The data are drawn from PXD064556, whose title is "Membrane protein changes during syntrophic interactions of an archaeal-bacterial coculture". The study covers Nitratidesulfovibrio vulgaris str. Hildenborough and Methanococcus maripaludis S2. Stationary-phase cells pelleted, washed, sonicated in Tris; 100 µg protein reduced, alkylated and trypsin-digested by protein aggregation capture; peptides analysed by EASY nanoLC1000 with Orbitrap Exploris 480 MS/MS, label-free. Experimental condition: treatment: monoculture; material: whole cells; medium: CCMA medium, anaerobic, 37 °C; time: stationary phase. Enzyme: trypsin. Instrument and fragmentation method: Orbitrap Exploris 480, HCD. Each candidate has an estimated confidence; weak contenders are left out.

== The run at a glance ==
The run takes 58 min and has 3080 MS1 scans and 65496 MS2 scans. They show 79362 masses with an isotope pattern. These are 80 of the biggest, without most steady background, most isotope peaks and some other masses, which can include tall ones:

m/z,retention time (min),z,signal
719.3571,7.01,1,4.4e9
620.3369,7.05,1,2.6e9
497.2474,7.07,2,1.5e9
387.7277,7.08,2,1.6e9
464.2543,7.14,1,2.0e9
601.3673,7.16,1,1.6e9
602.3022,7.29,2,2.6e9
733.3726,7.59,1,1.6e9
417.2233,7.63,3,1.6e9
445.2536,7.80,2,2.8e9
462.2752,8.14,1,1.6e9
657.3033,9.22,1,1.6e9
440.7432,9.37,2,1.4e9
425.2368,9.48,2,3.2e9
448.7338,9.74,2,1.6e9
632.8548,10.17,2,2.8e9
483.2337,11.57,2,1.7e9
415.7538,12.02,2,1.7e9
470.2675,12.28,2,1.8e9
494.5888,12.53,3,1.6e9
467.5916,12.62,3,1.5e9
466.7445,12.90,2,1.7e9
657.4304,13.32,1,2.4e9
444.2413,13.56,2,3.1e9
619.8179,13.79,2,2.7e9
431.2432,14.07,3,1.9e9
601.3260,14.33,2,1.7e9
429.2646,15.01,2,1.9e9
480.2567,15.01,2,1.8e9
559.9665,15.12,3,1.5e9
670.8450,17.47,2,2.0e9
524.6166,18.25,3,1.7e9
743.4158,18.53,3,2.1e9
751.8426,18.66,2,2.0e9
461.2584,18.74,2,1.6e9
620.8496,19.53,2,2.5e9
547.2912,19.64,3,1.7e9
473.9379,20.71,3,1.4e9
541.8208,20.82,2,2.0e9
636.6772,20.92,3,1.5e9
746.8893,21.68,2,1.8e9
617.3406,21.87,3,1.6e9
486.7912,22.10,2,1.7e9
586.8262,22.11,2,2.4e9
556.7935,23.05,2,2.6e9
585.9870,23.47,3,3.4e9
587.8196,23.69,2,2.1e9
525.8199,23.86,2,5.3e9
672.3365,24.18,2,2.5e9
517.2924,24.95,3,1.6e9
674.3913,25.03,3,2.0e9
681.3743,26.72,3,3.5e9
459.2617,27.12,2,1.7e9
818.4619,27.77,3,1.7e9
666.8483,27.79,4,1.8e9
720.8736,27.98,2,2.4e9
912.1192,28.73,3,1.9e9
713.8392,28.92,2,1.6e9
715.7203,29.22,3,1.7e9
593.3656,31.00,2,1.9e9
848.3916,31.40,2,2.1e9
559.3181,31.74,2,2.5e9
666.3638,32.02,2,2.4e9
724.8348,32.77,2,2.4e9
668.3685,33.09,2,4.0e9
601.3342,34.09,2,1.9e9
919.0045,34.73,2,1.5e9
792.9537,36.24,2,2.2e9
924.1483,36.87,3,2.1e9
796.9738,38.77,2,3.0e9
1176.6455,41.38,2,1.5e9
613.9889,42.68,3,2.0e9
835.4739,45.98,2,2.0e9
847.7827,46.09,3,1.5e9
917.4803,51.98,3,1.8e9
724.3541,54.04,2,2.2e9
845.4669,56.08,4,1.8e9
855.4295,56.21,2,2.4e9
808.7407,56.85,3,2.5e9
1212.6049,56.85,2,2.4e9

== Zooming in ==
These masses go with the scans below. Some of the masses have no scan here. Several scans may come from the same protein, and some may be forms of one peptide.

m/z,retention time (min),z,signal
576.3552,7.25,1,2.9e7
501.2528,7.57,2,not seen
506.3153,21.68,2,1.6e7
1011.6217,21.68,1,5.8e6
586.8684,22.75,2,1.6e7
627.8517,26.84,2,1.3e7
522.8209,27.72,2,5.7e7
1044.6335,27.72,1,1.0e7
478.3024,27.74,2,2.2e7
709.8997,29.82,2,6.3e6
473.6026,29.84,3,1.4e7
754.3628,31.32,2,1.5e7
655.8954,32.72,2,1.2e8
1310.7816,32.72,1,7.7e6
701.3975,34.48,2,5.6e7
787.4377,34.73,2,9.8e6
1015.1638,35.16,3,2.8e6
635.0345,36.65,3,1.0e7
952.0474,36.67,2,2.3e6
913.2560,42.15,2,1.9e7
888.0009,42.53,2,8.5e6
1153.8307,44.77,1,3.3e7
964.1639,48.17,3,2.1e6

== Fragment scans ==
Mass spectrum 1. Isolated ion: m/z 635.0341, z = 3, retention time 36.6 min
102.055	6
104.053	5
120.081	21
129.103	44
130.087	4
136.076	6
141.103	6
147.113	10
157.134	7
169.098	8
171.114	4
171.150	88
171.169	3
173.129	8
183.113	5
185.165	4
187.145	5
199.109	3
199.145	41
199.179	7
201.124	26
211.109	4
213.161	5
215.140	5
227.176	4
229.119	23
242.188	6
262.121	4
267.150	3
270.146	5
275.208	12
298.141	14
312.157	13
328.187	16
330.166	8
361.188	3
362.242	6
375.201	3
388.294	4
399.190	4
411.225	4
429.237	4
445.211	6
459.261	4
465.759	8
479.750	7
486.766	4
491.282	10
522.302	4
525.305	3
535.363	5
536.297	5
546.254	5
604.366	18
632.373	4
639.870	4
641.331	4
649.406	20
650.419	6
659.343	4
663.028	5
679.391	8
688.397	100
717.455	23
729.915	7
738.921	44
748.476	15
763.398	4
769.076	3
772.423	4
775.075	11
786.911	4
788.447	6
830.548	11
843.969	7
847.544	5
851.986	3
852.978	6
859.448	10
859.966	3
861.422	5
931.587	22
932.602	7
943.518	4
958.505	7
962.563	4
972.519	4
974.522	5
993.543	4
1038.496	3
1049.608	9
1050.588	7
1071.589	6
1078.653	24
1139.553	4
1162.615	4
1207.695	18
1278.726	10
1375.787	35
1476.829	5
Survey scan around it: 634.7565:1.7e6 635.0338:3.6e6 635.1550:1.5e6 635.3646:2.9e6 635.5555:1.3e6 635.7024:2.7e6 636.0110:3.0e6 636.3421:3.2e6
Proposed sequence: VVEVTPAEFTIIIESKK
Probability: 99%
From: UPF0179 protein MMP1679 (MMP1679, Q6LWN0)
Annotated peaks: y1 = 147.113, y2 = 275.208, y3 = 362.242, y4 = 491.282, y5 = 604.366, y6 = 717.455, y8 = 931.587, y9 = 1078.653, y10 = 1207.695, y11 = 1278.726, y11²⁺ = 639.870, y12 = 1375.787, y12²⁺ = 688.397, y13 = 1476.829, y13²⁺ = 738.921, y14²⁺ = 788.447, y15²⁺ = 852.978, b2 = 199.145, b3 = 328.187, y1-H2O = 129.103, y1-NH3 = 130.087, y12-H2O²⁺ = 679.391, y13-H2O²⁺ = 729.915, y15-H2O²⁺ = 843.969, a2 = 171.150, internal PA-CO = 141.103, internal PA = 169.098, internal TP-CO = 171.114, internal VT-CO = 173.129, internal VT-H2O = 183.113, internal TI-CO = 187.145, internal TP = 199.109, internal II-CO = 199.179, internal VT = 201.124, internal VE-H2O = 211.109, internal TI = 215.140, internal II = 227.176, internal VE = 229.119, internal TPA = 270.146, internal PAE = 298.141, internal EVT-H2O = 312.157, internal EVT = 330.166, internal TPAE = 399.190, internal VEVT = 429.237, internal PAEF = 445.211, internal PAEFT = 546.254, internal PAEFTI = 659.343, immonium E = 102.055, immonium F = 120.081

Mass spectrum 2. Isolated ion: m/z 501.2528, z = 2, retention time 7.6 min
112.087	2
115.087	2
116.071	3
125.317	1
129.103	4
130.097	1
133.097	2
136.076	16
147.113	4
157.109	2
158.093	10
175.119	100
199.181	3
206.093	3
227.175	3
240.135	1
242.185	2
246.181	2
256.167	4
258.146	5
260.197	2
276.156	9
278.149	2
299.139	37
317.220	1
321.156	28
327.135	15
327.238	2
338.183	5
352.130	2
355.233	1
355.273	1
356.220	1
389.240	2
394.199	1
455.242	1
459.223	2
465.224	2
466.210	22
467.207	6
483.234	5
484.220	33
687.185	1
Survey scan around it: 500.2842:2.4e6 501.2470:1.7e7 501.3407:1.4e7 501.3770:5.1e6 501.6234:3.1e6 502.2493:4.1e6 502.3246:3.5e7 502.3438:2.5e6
Proposed sequence: unassigned

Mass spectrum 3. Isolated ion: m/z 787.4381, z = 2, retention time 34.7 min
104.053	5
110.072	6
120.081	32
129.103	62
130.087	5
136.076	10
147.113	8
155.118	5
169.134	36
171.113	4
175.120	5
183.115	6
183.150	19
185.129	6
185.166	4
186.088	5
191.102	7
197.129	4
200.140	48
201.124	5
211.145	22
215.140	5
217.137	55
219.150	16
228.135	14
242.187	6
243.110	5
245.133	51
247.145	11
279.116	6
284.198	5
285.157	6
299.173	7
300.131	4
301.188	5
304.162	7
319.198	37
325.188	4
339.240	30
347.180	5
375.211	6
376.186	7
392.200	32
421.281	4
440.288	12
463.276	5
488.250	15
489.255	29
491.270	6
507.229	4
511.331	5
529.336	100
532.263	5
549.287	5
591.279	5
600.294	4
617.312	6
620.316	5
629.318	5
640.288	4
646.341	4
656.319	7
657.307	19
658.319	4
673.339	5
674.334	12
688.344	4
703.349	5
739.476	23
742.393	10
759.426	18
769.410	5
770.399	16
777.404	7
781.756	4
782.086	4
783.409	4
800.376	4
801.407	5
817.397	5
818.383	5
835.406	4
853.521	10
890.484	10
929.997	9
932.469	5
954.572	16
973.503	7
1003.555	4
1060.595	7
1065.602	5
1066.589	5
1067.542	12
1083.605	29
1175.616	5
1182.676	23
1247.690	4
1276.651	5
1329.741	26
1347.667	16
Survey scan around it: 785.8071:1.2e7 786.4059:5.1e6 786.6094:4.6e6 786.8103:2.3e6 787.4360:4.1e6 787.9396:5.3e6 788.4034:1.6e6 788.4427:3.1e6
Proposed sequence: LMFVETNPIPIKTA
Probability: 99%
From: 4-hydroxy-tetrahydrodipicolinate synthase (dapA, Q6LZP8)
Annotated peaks: y2 = 191.102, y3 = 319.198, y5 = 529.336, y7 = 739.476, y8 = 853.521, y9 = 954.572, y10 = 1083.605, y11 = 1182.676, y12 = 1329.741, b2 = 245.133, b3 = 392.200, b4 = 491.270, b5 = 620.316, b7 = 835.406, b8 = 932.469, y3-H2O = 301.188, y5-H2O = 511.331, y10-H2O = 1065.602, y10-NH3 = 1066.589, b6-H2O = 703.349, b7-H2O = 817.397, b7-NH3 = 818.383, a2 = 217.137, a4 = 463.276, internal PI-CO = 183.150, internal PI = 211.145, internal FV-CO = 219.150, internal IK = 242.187, internal FV = 247.145, internal MF = 279.116, internal NPI = 325.188, internal PIK = 339.240, internal FVE = 376.186, internal PIPI = 421.281, internal PIKT = 440.288, internal MFVE = 507.229, immonium M = 104.053, immonium F = 120.081

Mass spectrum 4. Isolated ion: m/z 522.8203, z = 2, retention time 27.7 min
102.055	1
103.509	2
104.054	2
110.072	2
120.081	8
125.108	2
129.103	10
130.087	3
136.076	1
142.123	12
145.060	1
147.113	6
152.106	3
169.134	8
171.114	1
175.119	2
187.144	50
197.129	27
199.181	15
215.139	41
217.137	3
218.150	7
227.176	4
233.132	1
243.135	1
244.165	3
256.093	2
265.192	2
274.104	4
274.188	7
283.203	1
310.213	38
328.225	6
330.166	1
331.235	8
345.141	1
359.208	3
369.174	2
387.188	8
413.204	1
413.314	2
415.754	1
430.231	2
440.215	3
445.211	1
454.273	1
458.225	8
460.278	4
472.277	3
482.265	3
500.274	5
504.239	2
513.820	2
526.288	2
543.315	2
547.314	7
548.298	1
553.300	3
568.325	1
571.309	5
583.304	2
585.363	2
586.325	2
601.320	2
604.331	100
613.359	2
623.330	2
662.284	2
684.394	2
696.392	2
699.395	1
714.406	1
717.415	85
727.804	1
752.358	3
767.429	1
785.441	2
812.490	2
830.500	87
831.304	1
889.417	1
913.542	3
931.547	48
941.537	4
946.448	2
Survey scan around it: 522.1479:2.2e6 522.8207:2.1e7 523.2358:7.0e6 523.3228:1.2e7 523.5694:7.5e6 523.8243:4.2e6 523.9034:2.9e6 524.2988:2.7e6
Proposed sequence: ITLIGSELAK
Probability: 99%
From: UPF0179 protein MMP1679 (MMP1679, Q6LWN0) (or a close relative)
Annotated peaks: y1 = 147.113, y2 = 218.150, y3 = 331.235, y4 = 460.278, y5 = 547.314, y6 = 604.331, y7 = 717.415, y7²⁺ = 359.208, y8 = 830.500, y8²⁺ = 415.754, y9 = 931.547, b2 = 215.139, b3 = 328.225, b6 = 585.363, b7 = 714.406, y1-H2O = 129.103, y1-NH3 = 130.087, y6-H2O = 586.325, y8-H2O = 812.490, y9-H2O = 913.542, b2-H2O = 197.129, b3-H2O = 310.213, b7-H2O = 696.392, a2 = 187.144, p-H2O²⁺ = 513.820, internal GS = 145.060, internal IG = 171.114, internal LI-CO = 199.181, internal LI = 227.176, internal EL = 243.135, internal GSE-H2O = 256.093, internal GSE = 274.104, internal SEL = 330.166, internal IGSE = 387.188, immonium E = 102.055

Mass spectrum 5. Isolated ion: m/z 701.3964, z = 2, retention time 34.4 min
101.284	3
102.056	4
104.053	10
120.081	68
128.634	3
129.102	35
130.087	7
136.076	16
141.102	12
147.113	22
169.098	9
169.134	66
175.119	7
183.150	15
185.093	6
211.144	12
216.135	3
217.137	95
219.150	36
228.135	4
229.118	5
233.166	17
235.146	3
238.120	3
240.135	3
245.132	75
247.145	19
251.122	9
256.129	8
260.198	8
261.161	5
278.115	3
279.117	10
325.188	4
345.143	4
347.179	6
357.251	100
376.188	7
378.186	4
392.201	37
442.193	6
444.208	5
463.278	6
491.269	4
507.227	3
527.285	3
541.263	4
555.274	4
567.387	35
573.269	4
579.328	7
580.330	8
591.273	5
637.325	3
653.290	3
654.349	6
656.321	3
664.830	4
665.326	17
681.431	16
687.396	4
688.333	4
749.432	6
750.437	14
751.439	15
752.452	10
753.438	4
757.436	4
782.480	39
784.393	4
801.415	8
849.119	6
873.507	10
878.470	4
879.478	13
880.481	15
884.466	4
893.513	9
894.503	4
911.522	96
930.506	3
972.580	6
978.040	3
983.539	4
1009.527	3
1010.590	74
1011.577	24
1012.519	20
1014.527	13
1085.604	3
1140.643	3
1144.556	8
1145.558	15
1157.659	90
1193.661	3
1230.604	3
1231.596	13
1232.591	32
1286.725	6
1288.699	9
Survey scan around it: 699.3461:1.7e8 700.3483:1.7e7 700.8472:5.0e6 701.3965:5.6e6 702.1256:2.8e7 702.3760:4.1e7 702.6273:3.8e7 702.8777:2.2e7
Relative to scan 3, this peptide measures about 172.08 Da lighter. Recurring here: scan 3's b2, b3 and b4. Moved by the same mass: scan 3's y3 to 147.113 (y1 here), y5 to 357.251 (y3 here), y7 to 567.387 (y5 here), y8 to 681.431 (y6 here), y9 to 782.480 (y7 here).
Proposed sequence: LMFVETNPIPIK
Probability: 99%
From: 4-hydroxy-tetrahydrodipicolinate synthase (dapA, Q6LZP8)
Annotated peaks: y1 = 147.113, y2 = 260.198, y3 = 357.251, y5 = 567.387, y6 = 681.431, y7 = 782.480, y8 = 911.522, y9 = 1010.590, y10 = 1157.659, y10²⁺ = 579.328, y11 = 1288.699, b2 = 245.132, b3 = 392.201, b4 = 491.269, y1-H2O = 129.102, y1-NH3 = 130.087, y8-H2O = 893.513, y8-NH3 = 894.503, y10-NH3 = 1140.643, a2 = 217.137, a4 = 463.278, internal PI-CO = 183.150, internal PI = 211.144, internal FV-CO = 219.150, internal VE = 229.118, internal FV = 247.145, internal MF-CO = 251.122, internal MF = 279.117, internal NPI = 325.188, internal ETN = 345.143, internal FVE = 376.188, internal MFV = 378.186, internal ETNP = 442.193, internal VETN = 444.208, internal MFVE = 507.227, immonium E = 102.056, immonium M = 104.053, immonium F = 120.081

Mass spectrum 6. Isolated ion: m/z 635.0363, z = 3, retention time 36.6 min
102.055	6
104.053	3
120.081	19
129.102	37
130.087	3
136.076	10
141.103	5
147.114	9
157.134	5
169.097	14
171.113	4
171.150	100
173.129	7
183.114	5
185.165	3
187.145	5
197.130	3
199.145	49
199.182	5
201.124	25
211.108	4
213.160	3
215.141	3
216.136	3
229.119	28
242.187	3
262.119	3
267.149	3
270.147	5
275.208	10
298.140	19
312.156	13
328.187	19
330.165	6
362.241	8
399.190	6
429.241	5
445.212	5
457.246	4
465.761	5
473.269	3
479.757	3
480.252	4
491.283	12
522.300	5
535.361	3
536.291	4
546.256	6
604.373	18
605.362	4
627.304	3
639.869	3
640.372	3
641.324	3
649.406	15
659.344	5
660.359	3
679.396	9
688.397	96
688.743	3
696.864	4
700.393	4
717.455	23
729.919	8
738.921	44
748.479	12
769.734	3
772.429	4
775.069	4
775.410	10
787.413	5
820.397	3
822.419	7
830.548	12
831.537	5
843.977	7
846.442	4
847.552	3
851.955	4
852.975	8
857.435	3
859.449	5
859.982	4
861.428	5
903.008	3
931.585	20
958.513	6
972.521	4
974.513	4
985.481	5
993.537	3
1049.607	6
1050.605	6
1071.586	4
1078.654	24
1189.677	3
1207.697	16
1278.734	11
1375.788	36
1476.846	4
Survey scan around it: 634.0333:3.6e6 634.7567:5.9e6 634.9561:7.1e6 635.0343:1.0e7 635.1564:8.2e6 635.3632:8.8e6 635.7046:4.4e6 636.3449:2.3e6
The same precursor as scan 1 and at about the same time. The peaks in common include that scan's y10, y11, y11²⁺, y12, y12²⁺, y13, y13²⁺ and y15²⁺.
Proposed sequence: VVEVTPAEFTIIIESKK
Probability: 99%
From: UPF0179 protein MMP1679 (MMP1679, Q6LWN0)
Annotated peaks: y1 = 147.114, y2 = 275.208, y3 = 362.241, y4 = 491.283, y5 = 604.373, y6 = 717.455, y7 = 830.548, y8 = 931.585, y9 = 1078.654, y10 = 1207.697, y11 = 1278.734, y11²⁺ = 639.869, y12 = 1375.788, y12²⁺ = 688.397, y13 = 1476.846, y13²⁺ = 738.921, y15²⁺ = 852.975, b2 = 199.145, b3 = 328.187, y1-H2O = 129.102, y1-NH3 = 130.087, y4-H2O = 473.269, y10-H2O = 1189.677, y12-H2O²⁺ = 679.396, y13-H2O²⁺ = 729.919, y15-H2O²⁺ = 843.977, a2 = 171.150, internal PA-CO = 141.103, internal PA = 169.097, internal VT-CO = 173.129, internal VT-H2O = 183.114, internal TI-CO = 187.145, internal TI-H2O = 197.130, internal VT = 201.124, internal VE-H2O = 211.108, internal TI = 215.141, internal SK = 216.136, internal VE = 229.119, internal TPA = 270.147, internal PAE = 298.140, internal EVT-H2O = 312.156, internal EVT = 330.165, internal TPAE = 399.190, internal PAEF = 445.212, internal PAEFT = 546.256, internal PAEFTI = 659.344, immonium E = 102.055, immonium F = 120.081, y11²⁺ iso1 = 640.372

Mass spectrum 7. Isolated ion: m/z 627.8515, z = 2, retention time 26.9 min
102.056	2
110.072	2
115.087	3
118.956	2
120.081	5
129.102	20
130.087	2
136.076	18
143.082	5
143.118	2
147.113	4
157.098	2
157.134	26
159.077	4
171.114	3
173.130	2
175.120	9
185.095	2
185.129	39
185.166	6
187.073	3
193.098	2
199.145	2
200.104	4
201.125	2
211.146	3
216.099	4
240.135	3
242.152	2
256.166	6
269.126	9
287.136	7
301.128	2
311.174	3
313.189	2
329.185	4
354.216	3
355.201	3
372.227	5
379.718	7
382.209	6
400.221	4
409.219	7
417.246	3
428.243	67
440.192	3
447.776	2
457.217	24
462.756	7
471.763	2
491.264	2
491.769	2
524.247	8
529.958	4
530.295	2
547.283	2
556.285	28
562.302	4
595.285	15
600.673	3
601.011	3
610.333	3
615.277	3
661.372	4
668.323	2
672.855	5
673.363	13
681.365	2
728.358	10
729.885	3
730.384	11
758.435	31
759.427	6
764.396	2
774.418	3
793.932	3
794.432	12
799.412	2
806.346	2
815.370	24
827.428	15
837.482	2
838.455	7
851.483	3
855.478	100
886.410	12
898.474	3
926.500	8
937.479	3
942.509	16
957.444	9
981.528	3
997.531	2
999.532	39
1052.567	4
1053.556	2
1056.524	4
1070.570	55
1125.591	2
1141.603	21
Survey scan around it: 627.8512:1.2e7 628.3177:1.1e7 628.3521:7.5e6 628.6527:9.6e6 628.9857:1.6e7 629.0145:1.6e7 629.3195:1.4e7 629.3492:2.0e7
Proposed sequence: no reliable match
Part of the spectrum fits: DAGENKIVVAAGYADAYR, charge 3, m/z 628.32; its peaks: y1 = 175.120, b2 = 187.073, y3 = 409.219, y4 = 524.247, y5 = 595.285, b6 = 615.277, b7 = 728.358, y7 = 815.370, b8 = 827.428, y8 = 886.410, b9 = 926.500, y9 = 957.444, b10 = 997.531, b12 = 1125.591

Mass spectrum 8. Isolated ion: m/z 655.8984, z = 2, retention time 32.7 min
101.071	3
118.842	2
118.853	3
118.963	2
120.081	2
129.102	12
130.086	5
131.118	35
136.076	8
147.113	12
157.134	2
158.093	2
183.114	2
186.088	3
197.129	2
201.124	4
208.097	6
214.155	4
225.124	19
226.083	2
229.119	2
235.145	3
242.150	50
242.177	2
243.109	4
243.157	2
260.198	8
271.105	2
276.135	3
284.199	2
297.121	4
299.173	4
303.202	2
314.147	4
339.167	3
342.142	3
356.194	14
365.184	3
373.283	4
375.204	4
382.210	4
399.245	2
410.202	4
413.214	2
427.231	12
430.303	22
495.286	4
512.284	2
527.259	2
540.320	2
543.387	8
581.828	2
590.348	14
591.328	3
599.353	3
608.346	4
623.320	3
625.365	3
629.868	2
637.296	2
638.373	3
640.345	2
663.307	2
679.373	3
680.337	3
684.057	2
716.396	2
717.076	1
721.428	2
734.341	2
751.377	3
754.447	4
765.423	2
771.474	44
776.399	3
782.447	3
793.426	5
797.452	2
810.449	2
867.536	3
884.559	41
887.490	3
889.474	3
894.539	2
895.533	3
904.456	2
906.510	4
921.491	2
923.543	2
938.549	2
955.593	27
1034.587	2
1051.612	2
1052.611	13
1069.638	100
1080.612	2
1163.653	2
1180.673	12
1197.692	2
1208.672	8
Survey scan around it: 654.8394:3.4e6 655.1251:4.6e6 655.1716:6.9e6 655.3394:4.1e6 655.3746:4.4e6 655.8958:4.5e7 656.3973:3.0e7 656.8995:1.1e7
Proposed sequence: LQNALNNLGLLK
Probability: 99%
From: 4-hydroxy-tetrahydrodipicolinate synthase (dapA, Q6LZP8)
Annotated peaks: y1 = 147.113, y2 = 260.198, y3 = 373.283, y4 = 430.303, y5 = 543.387, y7 = 771.474, y8 = 884.559, y9 = 955.593, y10 = 1069.638, y11 = 1197.692, y11²⁺ = 599.353, b2 = 242.150, b3 = 356.194, b4 = 427.231, b5 = 540.320, y1-H2O = 129.102, y1-NH3 = 130.086, y7-NH3 = 754.447, y8-NH3 = 867.536, y10-NH3 = 1052.611, y11-NH3 = 1180.673, b2-NH3 = 225.124, b3-NH3 = 339.167, b4-NH3 = 410.202, b7-NH3 = 751.377, a2 = 214.155, internal NA-CO = 158.093, internal NA = 186.088, internal QN = 243.109, internal LGL = 284.199, internal NAL = 299.173, internal QNA = 314.147, internal NALN = 413.214, immonium Q = 101.071

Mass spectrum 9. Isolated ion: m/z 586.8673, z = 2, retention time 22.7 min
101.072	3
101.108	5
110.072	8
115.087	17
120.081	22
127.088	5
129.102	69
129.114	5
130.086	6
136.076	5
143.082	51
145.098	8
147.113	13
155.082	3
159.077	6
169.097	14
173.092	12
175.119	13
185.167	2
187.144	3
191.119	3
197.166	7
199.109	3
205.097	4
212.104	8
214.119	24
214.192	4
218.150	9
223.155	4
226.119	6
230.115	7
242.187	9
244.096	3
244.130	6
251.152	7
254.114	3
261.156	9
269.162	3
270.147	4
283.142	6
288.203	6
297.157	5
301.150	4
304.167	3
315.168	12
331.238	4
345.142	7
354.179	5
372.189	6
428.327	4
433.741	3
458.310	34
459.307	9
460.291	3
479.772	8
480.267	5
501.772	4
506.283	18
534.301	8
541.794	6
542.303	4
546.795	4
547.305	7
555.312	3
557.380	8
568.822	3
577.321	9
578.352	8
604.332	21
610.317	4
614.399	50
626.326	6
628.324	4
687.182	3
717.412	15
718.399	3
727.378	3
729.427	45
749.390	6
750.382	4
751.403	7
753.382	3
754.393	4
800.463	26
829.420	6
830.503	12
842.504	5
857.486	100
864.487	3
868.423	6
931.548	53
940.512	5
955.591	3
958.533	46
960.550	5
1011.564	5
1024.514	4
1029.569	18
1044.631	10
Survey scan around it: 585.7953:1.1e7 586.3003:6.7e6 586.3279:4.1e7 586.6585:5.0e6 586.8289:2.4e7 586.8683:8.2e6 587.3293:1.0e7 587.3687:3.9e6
Compared with scan 4, this peptide measures about 128.09 Da heavier. Shared peaks include that scan's y1, y2, y3, y5, y6, y7, y8 and y9. Shifted by that mass: scan 4's b7 to 842.504 (b8 here).
Proposed sequence: KITLIGSELAK
Probability: 99%
From: UPF0179 protein MMP1679 (MMP1679, Q6LWN0) (or a close relative)
Annotated peaks: y1 = 147.113, y2 = 218.150, y3 = 331.238, y5 = 547.305, y6 = 604.332, y7 = 717.412, y8 = 830.503, y9 = 931.548, y10 = 1044.631, b2 = 242.187, b8 = 842.504, b9 = 955.591, y1-H2O = 129.102, y1-NH3 = 130.086, a1 = 101.108, a2 = 214.192, p-NH3²⁺ = 578.352
Likely interfering peptide: AAATGADGVGLLR, charge 2, m/z 586.33; its peaks: b2 = 143.082, y1 = 175.119, b3 = 214.119, y2 = 288.203, b4 = 315.168, b5 = 372.189, y4 = 458.310, y5 = 557.380, y6 = 614.399, y7 = 729.427, y8 = 800.463, y9 = 857.486, y10 = 958.533, y11 = 1029.569

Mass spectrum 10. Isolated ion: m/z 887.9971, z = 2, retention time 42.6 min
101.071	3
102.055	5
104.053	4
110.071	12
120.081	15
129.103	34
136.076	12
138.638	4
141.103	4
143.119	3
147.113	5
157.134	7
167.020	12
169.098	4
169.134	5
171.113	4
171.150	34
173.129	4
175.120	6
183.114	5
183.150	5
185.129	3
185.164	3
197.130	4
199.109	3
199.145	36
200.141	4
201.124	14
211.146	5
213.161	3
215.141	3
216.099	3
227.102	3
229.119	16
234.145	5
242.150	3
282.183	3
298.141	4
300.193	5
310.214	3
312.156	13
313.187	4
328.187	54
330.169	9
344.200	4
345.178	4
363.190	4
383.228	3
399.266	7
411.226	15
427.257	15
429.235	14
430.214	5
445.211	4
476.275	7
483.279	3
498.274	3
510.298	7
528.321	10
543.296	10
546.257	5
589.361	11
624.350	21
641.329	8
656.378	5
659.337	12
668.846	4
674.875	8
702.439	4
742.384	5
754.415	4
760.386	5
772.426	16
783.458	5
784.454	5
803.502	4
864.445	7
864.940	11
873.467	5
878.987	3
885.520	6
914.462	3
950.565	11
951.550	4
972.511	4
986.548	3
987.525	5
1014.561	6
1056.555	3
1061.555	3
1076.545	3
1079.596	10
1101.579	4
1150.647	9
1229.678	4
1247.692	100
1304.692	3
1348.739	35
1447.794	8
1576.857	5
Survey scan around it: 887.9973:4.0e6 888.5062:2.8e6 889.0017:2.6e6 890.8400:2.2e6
Relative to scan 1, the neutral mass is about 128.10 Da lighter. Recurring here: scan 1's b2, b3 and y1. Shifted by that mass: scan 1's y3 to 234.145 (y2 here), y4 to 363.190 (y3 here), y5 to 476.275 (y4 here), y6 to 589.361 (y5 here), y8 to 803.502 (y7 here).
Proposed sequence: VVEVTPAEFTIIIESK
Probability: 99%
From: UPF0179 protein MMP1679 (MMP1679, Q6LWN0)
Annotated peaks: y1 = 147.113, y2 = 234.145, y3 = 363.190, y4 = 476.275, y5 = 589.361, y6 = 702.439, y7 = 803.502, y8 = 950.565, y9 = 1079.596, y10 = 1150.647, y11 = 1247.692, y11²⁺ = 624.350, y12 = 1348.739, y12²⁺ = 674.875, y13 = 1447.794, y14 = 1576.857, b2 = 199.145, b3 = 328.187, b4 = 427.257, b9 = 972.511, y1-H2O = 129.103, y3-H2O = 345.178, y11-H2O = 1229.678, b5-H2O = 510.298, a2 = 171.150, a3 = 300.193, p-H2O²⁺ = 878.987, internal PA-CO = 141.103, internal PA = 169.098, internal TP-CO = 171.113, internal VT-CO = 173.129, internal VT-H2O = 183.114, internal TI-H2O = 197.130, internal TP = 199.109, internal VT = 201.124, internal TI = 215.141, internal VE = 229.119, internal PAE = 298.141, internal EVT-H2O = 312.156, internal EVT = 330.169, internal VEVT = 429.235, internal PAEF = 445.211, internal PAEFT = 546.257, immonium E = 102.055, immonium F = 120.081

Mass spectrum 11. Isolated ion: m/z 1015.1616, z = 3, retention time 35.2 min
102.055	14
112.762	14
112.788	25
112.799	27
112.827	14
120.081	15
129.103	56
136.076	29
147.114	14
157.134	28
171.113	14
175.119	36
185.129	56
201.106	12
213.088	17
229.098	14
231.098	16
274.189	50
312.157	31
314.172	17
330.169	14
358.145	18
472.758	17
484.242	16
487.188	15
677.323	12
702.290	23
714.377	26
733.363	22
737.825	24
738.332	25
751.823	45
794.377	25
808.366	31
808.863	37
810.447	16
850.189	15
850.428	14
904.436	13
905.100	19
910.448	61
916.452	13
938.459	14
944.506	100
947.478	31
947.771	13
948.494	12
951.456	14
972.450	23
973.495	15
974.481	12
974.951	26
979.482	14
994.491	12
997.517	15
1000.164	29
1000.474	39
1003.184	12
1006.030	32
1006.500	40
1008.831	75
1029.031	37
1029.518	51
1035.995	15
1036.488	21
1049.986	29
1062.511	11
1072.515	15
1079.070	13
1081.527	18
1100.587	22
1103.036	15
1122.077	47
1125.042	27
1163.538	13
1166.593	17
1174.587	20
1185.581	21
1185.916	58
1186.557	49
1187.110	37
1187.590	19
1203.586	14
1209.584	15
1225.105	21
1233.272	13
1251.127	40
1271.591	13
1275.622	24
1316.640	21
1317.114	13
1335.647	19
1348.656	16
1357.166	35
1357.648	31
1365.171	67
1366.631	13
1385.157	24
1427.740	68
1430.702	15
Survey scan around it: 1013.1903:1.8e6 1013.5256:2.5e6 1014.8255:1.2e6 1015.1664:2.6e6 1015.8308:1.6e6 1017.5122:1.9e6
Proposed sequence: no reliable match

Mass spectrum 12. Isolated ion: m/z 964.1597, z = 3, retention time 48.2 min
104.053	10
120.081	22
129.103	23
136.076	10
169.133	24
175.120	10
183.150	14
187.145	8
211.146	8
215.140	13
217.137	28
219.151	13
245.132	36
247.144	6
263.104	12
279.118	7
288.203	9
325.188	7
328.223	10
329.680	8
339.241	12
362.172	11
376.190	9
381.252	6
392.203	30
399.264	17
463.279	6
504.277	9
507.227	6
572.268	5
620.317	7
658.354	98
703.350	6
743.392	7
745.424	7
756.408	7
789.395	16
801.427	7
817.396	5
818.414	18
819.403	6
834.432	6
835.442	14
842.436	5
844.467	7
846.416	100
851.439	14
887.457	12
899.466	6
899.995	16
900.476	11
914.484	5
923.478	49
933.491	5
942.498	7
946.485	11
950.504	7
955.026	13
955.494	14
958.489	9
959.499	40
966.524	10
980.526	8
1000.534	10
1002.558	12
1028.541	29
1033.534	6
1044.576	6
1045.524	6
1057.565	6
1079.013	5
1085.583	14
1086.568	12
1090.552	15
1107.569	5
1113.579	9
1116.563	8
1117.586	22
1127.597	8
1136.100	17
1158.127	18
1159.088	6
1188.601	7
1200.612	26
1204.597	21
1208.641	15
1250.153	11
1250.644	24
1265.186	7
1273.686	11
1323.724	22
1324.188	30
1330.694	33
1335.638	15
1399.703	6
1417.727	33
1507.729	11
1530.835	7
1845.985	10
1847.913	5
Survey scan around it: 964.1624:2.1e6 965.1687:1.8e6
Compared with scan 3, the neutral mass is about 1316.60 Da heavier. Recurring here: scan 3's b2, b3 and b5. Shifted by that mass: scan 3's y2 to 1507.729 (y14 here).
Proposed sequence: LMFVETNPIPIKTAMNMLGMPSGELR
Probability: 90%
From: 4-hydroxy-tetrahydrodipicolinate synthase (dapA, Q6LZP8)
Annotated peaks: y1 = 175.120, y2 = 288.203, y6 = 658.354, y6²⁺ = 329.680, y7 = 789.395, y8 = 846.416, y9 = 959.499, y10 = 1090.552, y11 = 1204.597, y12 = 1335.638, y14 = 1507.729, y15²⁺ = 818.414, y17 = 1845.985, y17²⁺ = 923.478, y19²⁺ = 1028.541, y20²⁺ = 1085.583, y21²⁺ = 1136.100, y22²⁺ = 1200.612, y23²⁺ = 1250.153, b2 = 245.132, b3 = 392.203, b5 = 620.317, b9 = 1045.524, y17-H2O²⁺ = 914.484, y21-NH3²⁺ = 1127.597, b6-H2O = 703.350, b7-H2O = 817.396, b15-NH3²⁺ = 835.442, a2 = 217.137, p-NH3³⁺ = 958.489, internal PI-CO = 183.150, internal PI = 211.146, internal FV-CO = 219.151, internal FV = 247.144, internal MF = 279.118, internal NPI = 325.188, internal PIK = 339.241, internal FVE = 376.190, internal MFVE = 507.227, immonium M = 104.053, immonium F = 120.081, y23²⁺ iso1 = 1250.644

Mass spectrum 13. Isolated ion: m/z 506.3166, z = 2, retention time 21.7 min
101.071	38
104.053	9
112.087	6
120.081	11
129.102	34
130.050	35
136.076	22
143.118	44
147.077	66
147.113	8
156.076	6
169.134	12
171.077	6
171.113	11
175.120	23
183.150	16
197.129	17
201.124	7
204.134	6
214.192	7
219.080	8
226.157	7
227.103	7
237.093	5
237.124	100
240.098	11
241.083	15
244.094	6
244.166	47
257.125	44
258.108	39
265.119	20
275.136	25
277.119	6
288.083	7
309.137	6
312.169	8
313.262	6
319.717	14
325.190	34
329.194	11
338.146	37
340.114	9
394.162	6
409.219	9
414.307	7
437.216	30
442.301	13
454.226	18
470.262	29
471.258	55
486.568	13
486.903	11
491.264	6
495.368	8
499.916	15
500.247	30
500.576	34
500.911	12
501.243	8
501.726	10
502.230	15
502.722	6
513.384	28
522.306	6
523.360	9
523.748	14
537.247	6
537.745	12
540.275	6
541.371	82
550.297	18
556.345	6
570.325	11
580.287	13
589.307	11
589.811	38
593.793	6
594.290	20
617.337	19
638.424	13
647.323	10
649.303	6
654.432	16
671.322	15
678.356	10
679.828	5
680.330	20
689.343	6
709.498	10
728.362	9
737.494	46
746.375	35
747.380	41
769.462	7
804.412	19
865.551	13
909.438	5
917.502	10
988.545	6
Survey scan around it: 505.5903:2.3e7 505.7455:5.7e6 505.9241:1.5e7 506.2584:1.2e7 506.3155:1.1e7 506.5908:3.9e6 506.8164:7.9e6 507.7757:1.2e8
Proposed sequence: KISIVPVQQ
Probability: 99%
From: UPF0179 protein MMP1679 (MMP1679, Q6LWN0) (or a close relative)
Annotated peaks: y1 = 147.077, y2 = 275.136, y4 = 471.258, y5 = 570.325, b4 = 442.301, b5 = 541.371, b6 = 638.424, b6²⁺ = 319.717, b7 = 737.494, b8 = 865.551, y1-NH3 = 130.050, y2-H2O = 257.125, y2-NH3 = 258.108, y4-NH3 = 454.226, b5-H2O = 523.360, a2 = 214.192, a4 = 414.307, a7 = 709.498, internal PVQ = 325.190, immonium Q = 101.071
Likely interfering peptide: TYEFPEPK, charge 2, m/z 505.75; its peaks: y1 = 147.113, y2 = 244.166, b2 = 265.119, b3 = 394.162, y4 = 470.262, y6 = 746.375, y7 = 909.438

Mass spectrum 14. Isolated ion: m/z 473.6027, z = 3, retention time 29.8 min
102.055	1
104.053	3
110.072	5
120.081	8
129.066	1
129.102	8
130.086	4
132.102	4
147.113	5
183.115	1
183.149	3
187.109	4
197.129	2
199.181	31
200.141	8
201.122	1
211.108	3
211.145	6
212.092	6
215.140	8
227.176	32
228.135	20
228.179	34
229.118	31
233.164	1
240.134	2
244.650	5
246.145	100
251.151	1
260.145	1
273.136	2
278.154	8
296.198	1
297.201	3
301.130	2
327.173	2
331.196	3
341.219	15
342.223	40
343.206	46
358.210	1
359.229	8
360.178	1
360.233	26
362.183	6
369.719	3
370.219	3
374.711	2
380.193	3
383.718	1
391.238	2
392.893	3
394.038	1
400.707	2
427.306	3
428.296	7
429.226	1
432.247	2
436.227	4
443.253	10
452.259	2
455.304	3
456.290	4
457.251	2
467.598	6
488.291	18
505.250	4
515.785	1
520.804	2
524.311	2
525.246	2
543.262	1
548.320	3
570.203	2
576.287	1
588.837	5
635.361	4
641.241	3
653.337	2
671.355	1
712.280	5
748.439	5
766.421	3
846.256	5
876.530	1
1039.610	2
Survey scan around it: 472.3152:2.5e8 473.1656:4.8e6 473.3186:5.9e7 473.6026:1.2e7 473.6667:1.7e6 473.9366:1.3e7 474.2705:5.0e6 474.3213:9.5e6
Proposed sequence: EIHYKLFPLMK
Probability: 99%
From: 4-hydroxy-tetrahydrodipicolinate synthase (dapA, Q6LZP8)
Annotated peaks: y1 = 147.113, y2 = 278.154, y3 = 391.238, y4 = 488.291, y4²⁺ = 244.650, y5 = 635.361, y6 = 748.439, y7 = 876.530, y8 = 1039.610, y9²⁺ = 588.837, y9³⁺ = 392.893, b3 = 380.193, b4 = 543.262, b5 = 671.355, y1-H2O = 129.102, y1-NH3 = 130.086, y2-H2O = 260.145, b3-H2O = 362.183, b4-H2O = 525.246, b5-H2O = 653.337, b5-H2O²⁺ = 327.173, b6-H2O = 766.421, b6-H2O²⁺ = 383.718, b7-H2O²⁺ = 457.251, a1 = 102.055, a2 = 215.140, p-H2O³⁺ = 467.598, immonium M = 104.053, immonium H = 110.072, immonium F = 120.081

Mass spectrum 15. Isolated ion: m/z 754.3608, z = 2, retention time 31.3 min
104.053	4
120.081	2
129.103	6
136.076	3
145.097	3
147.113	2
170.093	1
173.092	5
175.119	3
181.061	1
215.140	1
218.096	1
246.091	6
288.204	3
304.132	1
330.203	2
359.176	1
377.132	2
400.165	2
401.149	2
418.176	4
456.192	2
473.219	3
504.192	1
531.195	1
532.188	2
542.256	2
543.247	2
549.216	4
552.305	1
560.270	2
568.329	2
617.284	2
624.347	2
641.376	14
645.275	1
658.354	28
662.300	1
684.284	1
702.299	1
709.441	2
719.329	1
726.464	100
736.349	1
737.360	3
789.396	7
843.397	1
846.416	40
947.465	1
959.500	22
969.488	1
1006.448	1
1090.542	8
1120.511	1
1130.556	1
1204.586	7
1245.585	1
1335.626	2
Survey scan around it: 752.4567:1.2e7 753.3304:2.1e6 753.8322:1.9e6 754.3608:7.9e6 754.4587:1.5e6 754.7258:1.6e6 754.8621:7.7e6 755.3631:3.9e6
Relative to scan 12, the neutral mass is about 1382.75 Da lighter. Recurring here: that scan's y2, y6, y7, y8, y9, y10, y11 and y12.
Proposed sequence: TAMNMLGMPSGELR
Probability: 99%
From: 4-hydroxy-tetrahydrodipicolinate synthase (dapA, Q6LZP8)
Annotated peaks: y1 = 175.119, y2 = 288.204, y6 = 658.354, y7 = 789.396, y8 = 846.416, y9 = 959.500, y10 = 1090.542, y11 = 1204.586, y12 = 1335.626, b2 = 173.092, b3 = 304.132, b4 = 418.176, b5 = 549.216, b6 = 662.300, b7 = 719.329, b4-H2O = 400.165, b4-NH3 = 401.149, b5-NH3 = 532.188, b6-NH3 = 645.275, b7-NH3 = 702.299, a2 = 145.097, internal MN-CO = 218.096, internal MN = 246.091, internal NML = 359.176, internal MNM = 377.132, immonium M = 104.053

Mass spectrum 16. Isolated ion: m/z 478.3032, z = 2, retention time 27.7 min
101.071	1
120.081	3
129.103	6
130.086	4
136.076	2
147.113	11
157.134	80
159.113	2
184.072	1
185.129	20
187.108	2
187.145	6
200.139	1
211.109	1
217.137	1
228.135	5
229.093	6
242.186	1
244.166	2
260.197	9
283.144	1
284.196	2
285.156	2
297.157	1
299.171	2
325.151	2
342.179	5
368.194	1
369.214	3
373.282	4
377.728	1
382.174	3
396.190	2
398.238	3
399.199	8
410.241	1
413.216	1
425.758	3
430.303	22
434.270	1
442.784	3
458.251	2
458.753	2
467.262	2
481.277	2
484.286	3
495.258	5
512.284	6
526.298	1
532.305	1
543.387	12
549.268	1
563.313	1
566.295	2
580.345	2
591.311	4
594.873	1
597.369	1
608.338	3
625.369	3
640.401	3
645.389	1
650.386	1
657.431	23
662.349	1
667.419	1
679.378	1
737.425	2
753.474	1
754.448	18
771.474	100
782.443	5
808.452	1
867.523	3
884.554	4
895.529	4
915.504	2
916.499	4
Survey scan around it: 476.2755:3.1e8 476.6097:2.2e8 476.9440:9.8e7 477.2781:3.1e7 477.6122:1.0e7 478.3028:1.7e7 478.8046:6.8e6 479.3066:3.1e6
Relative to scan 8, the neutral mass is about 355.19 Da lighter. Recurring here: that scan's y1, y2, y3, y4, y5, y7 and y8. Shifted by that mass: scan 8's b5 to 185.129 (b2 here).
Proposed sequence: ALNNLGLLK
Probability: 99%
From: 4-hydroxy-tetrahydrodipicolinate synthase (dapA, Q6LZP8)
Annotated peaks: y1 = 147.113, y2 = 260.197, y3 = 373.282, y4 = 430.303, y5 = 543.387, y6 = 657.431, y7 = 771.474, y8 = 884.554, y8²⁺ = 442.784, b2 = 185.129, b3 = 299.171, b4 = 413.216, b5 = 526.298, y1-H2O = 129.103, y1-NH3 = 130.086, y2-H2O = 242.186, y6-NH3 = 640.401, y7-NH3 = 754.448, y7-NH3²⁺ = 377.728, y8-NH3²⁺ = 434.270, b4-NH3 = 396.190, b6-NH3 = 566.295, b7-NH3 = 679.378, a2 = 157.134, internal LN-CO = 200.139, internal LN = 228.135, internal NN = 229.093, internal LGL = 284.196, internal NLG = 285.156, internal LNN = 342.179, internal NLGL = 398.238, internal NNLG = 399.199

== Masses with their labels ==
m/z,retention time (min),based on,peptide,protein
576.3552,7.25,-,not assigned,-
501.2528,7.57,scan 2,not assigned,-
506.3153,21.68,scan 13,KISIVPVQQ,MMP1679 (or a close relative)
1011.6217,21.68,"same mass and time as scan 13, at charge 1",KISIVPVQQ,MMP1679 (or a close relative)
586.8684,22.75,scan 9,KITLIGSELAK,MMP1679 (or a close relative)
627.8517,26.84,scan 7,not assigned,-
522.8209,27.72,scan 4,ITLIGSELAK,MMP1679 (or a close relative)
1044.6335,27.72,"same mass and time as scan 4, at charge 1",ITLIGSELAK,MMP1679 (or a close relative)
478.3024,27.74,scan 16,ALNNLGLLK,dapA
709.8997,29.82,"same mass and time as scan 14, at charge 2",EIHYKLFPLMK,dapA
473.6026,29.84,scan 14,EIHYKLFPLMK,dapA
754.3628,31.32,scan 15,TAMNMLGMPSGELR,dapA
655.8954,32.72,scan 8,LQNALNNLGLLK,dapA
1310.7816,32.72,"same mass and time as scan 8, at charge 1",LQNALNNLGLLK,dapA
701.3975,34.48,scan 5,LMFVETNPIPIK,dapA
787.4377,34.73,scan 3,LMFVETNPIPIKTA,dapA
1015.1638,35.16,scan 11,not assigned,-
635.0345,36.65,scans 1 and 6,VVEVTPAEFTIIIESKK,MMP1679
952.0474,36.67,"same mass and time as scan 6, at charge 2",VVEVTPAEFTIIIESKK,MMP1679
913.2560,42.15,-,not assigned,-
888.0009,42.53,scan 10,VVEVTPAEFTIIIESK,MMP1679
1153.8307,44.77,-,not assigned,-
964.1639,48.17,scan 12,LMFVETNPIPIKTAMNMLGMPSGELR,dapA

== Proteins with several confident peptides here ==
- Scans 1, 4, 6, 9, 10 and 13: 5 peptides of UPF0179 protein MMP1679 (MMP1679, Q6LWN0). These scans cover residues 3-13, 67-83 and 137-145 of its 145 residues. 3 of the peptides could also come from a close relative.
- Scans 3, 5, 8, 12, 14, 15 and 16: 7 peptides of 4-hydroxy-tetrahydrodipicolinate synthase (dapA, Q6LZP8). These scans cover residues 228-264 and 278-289 of its 289 residues.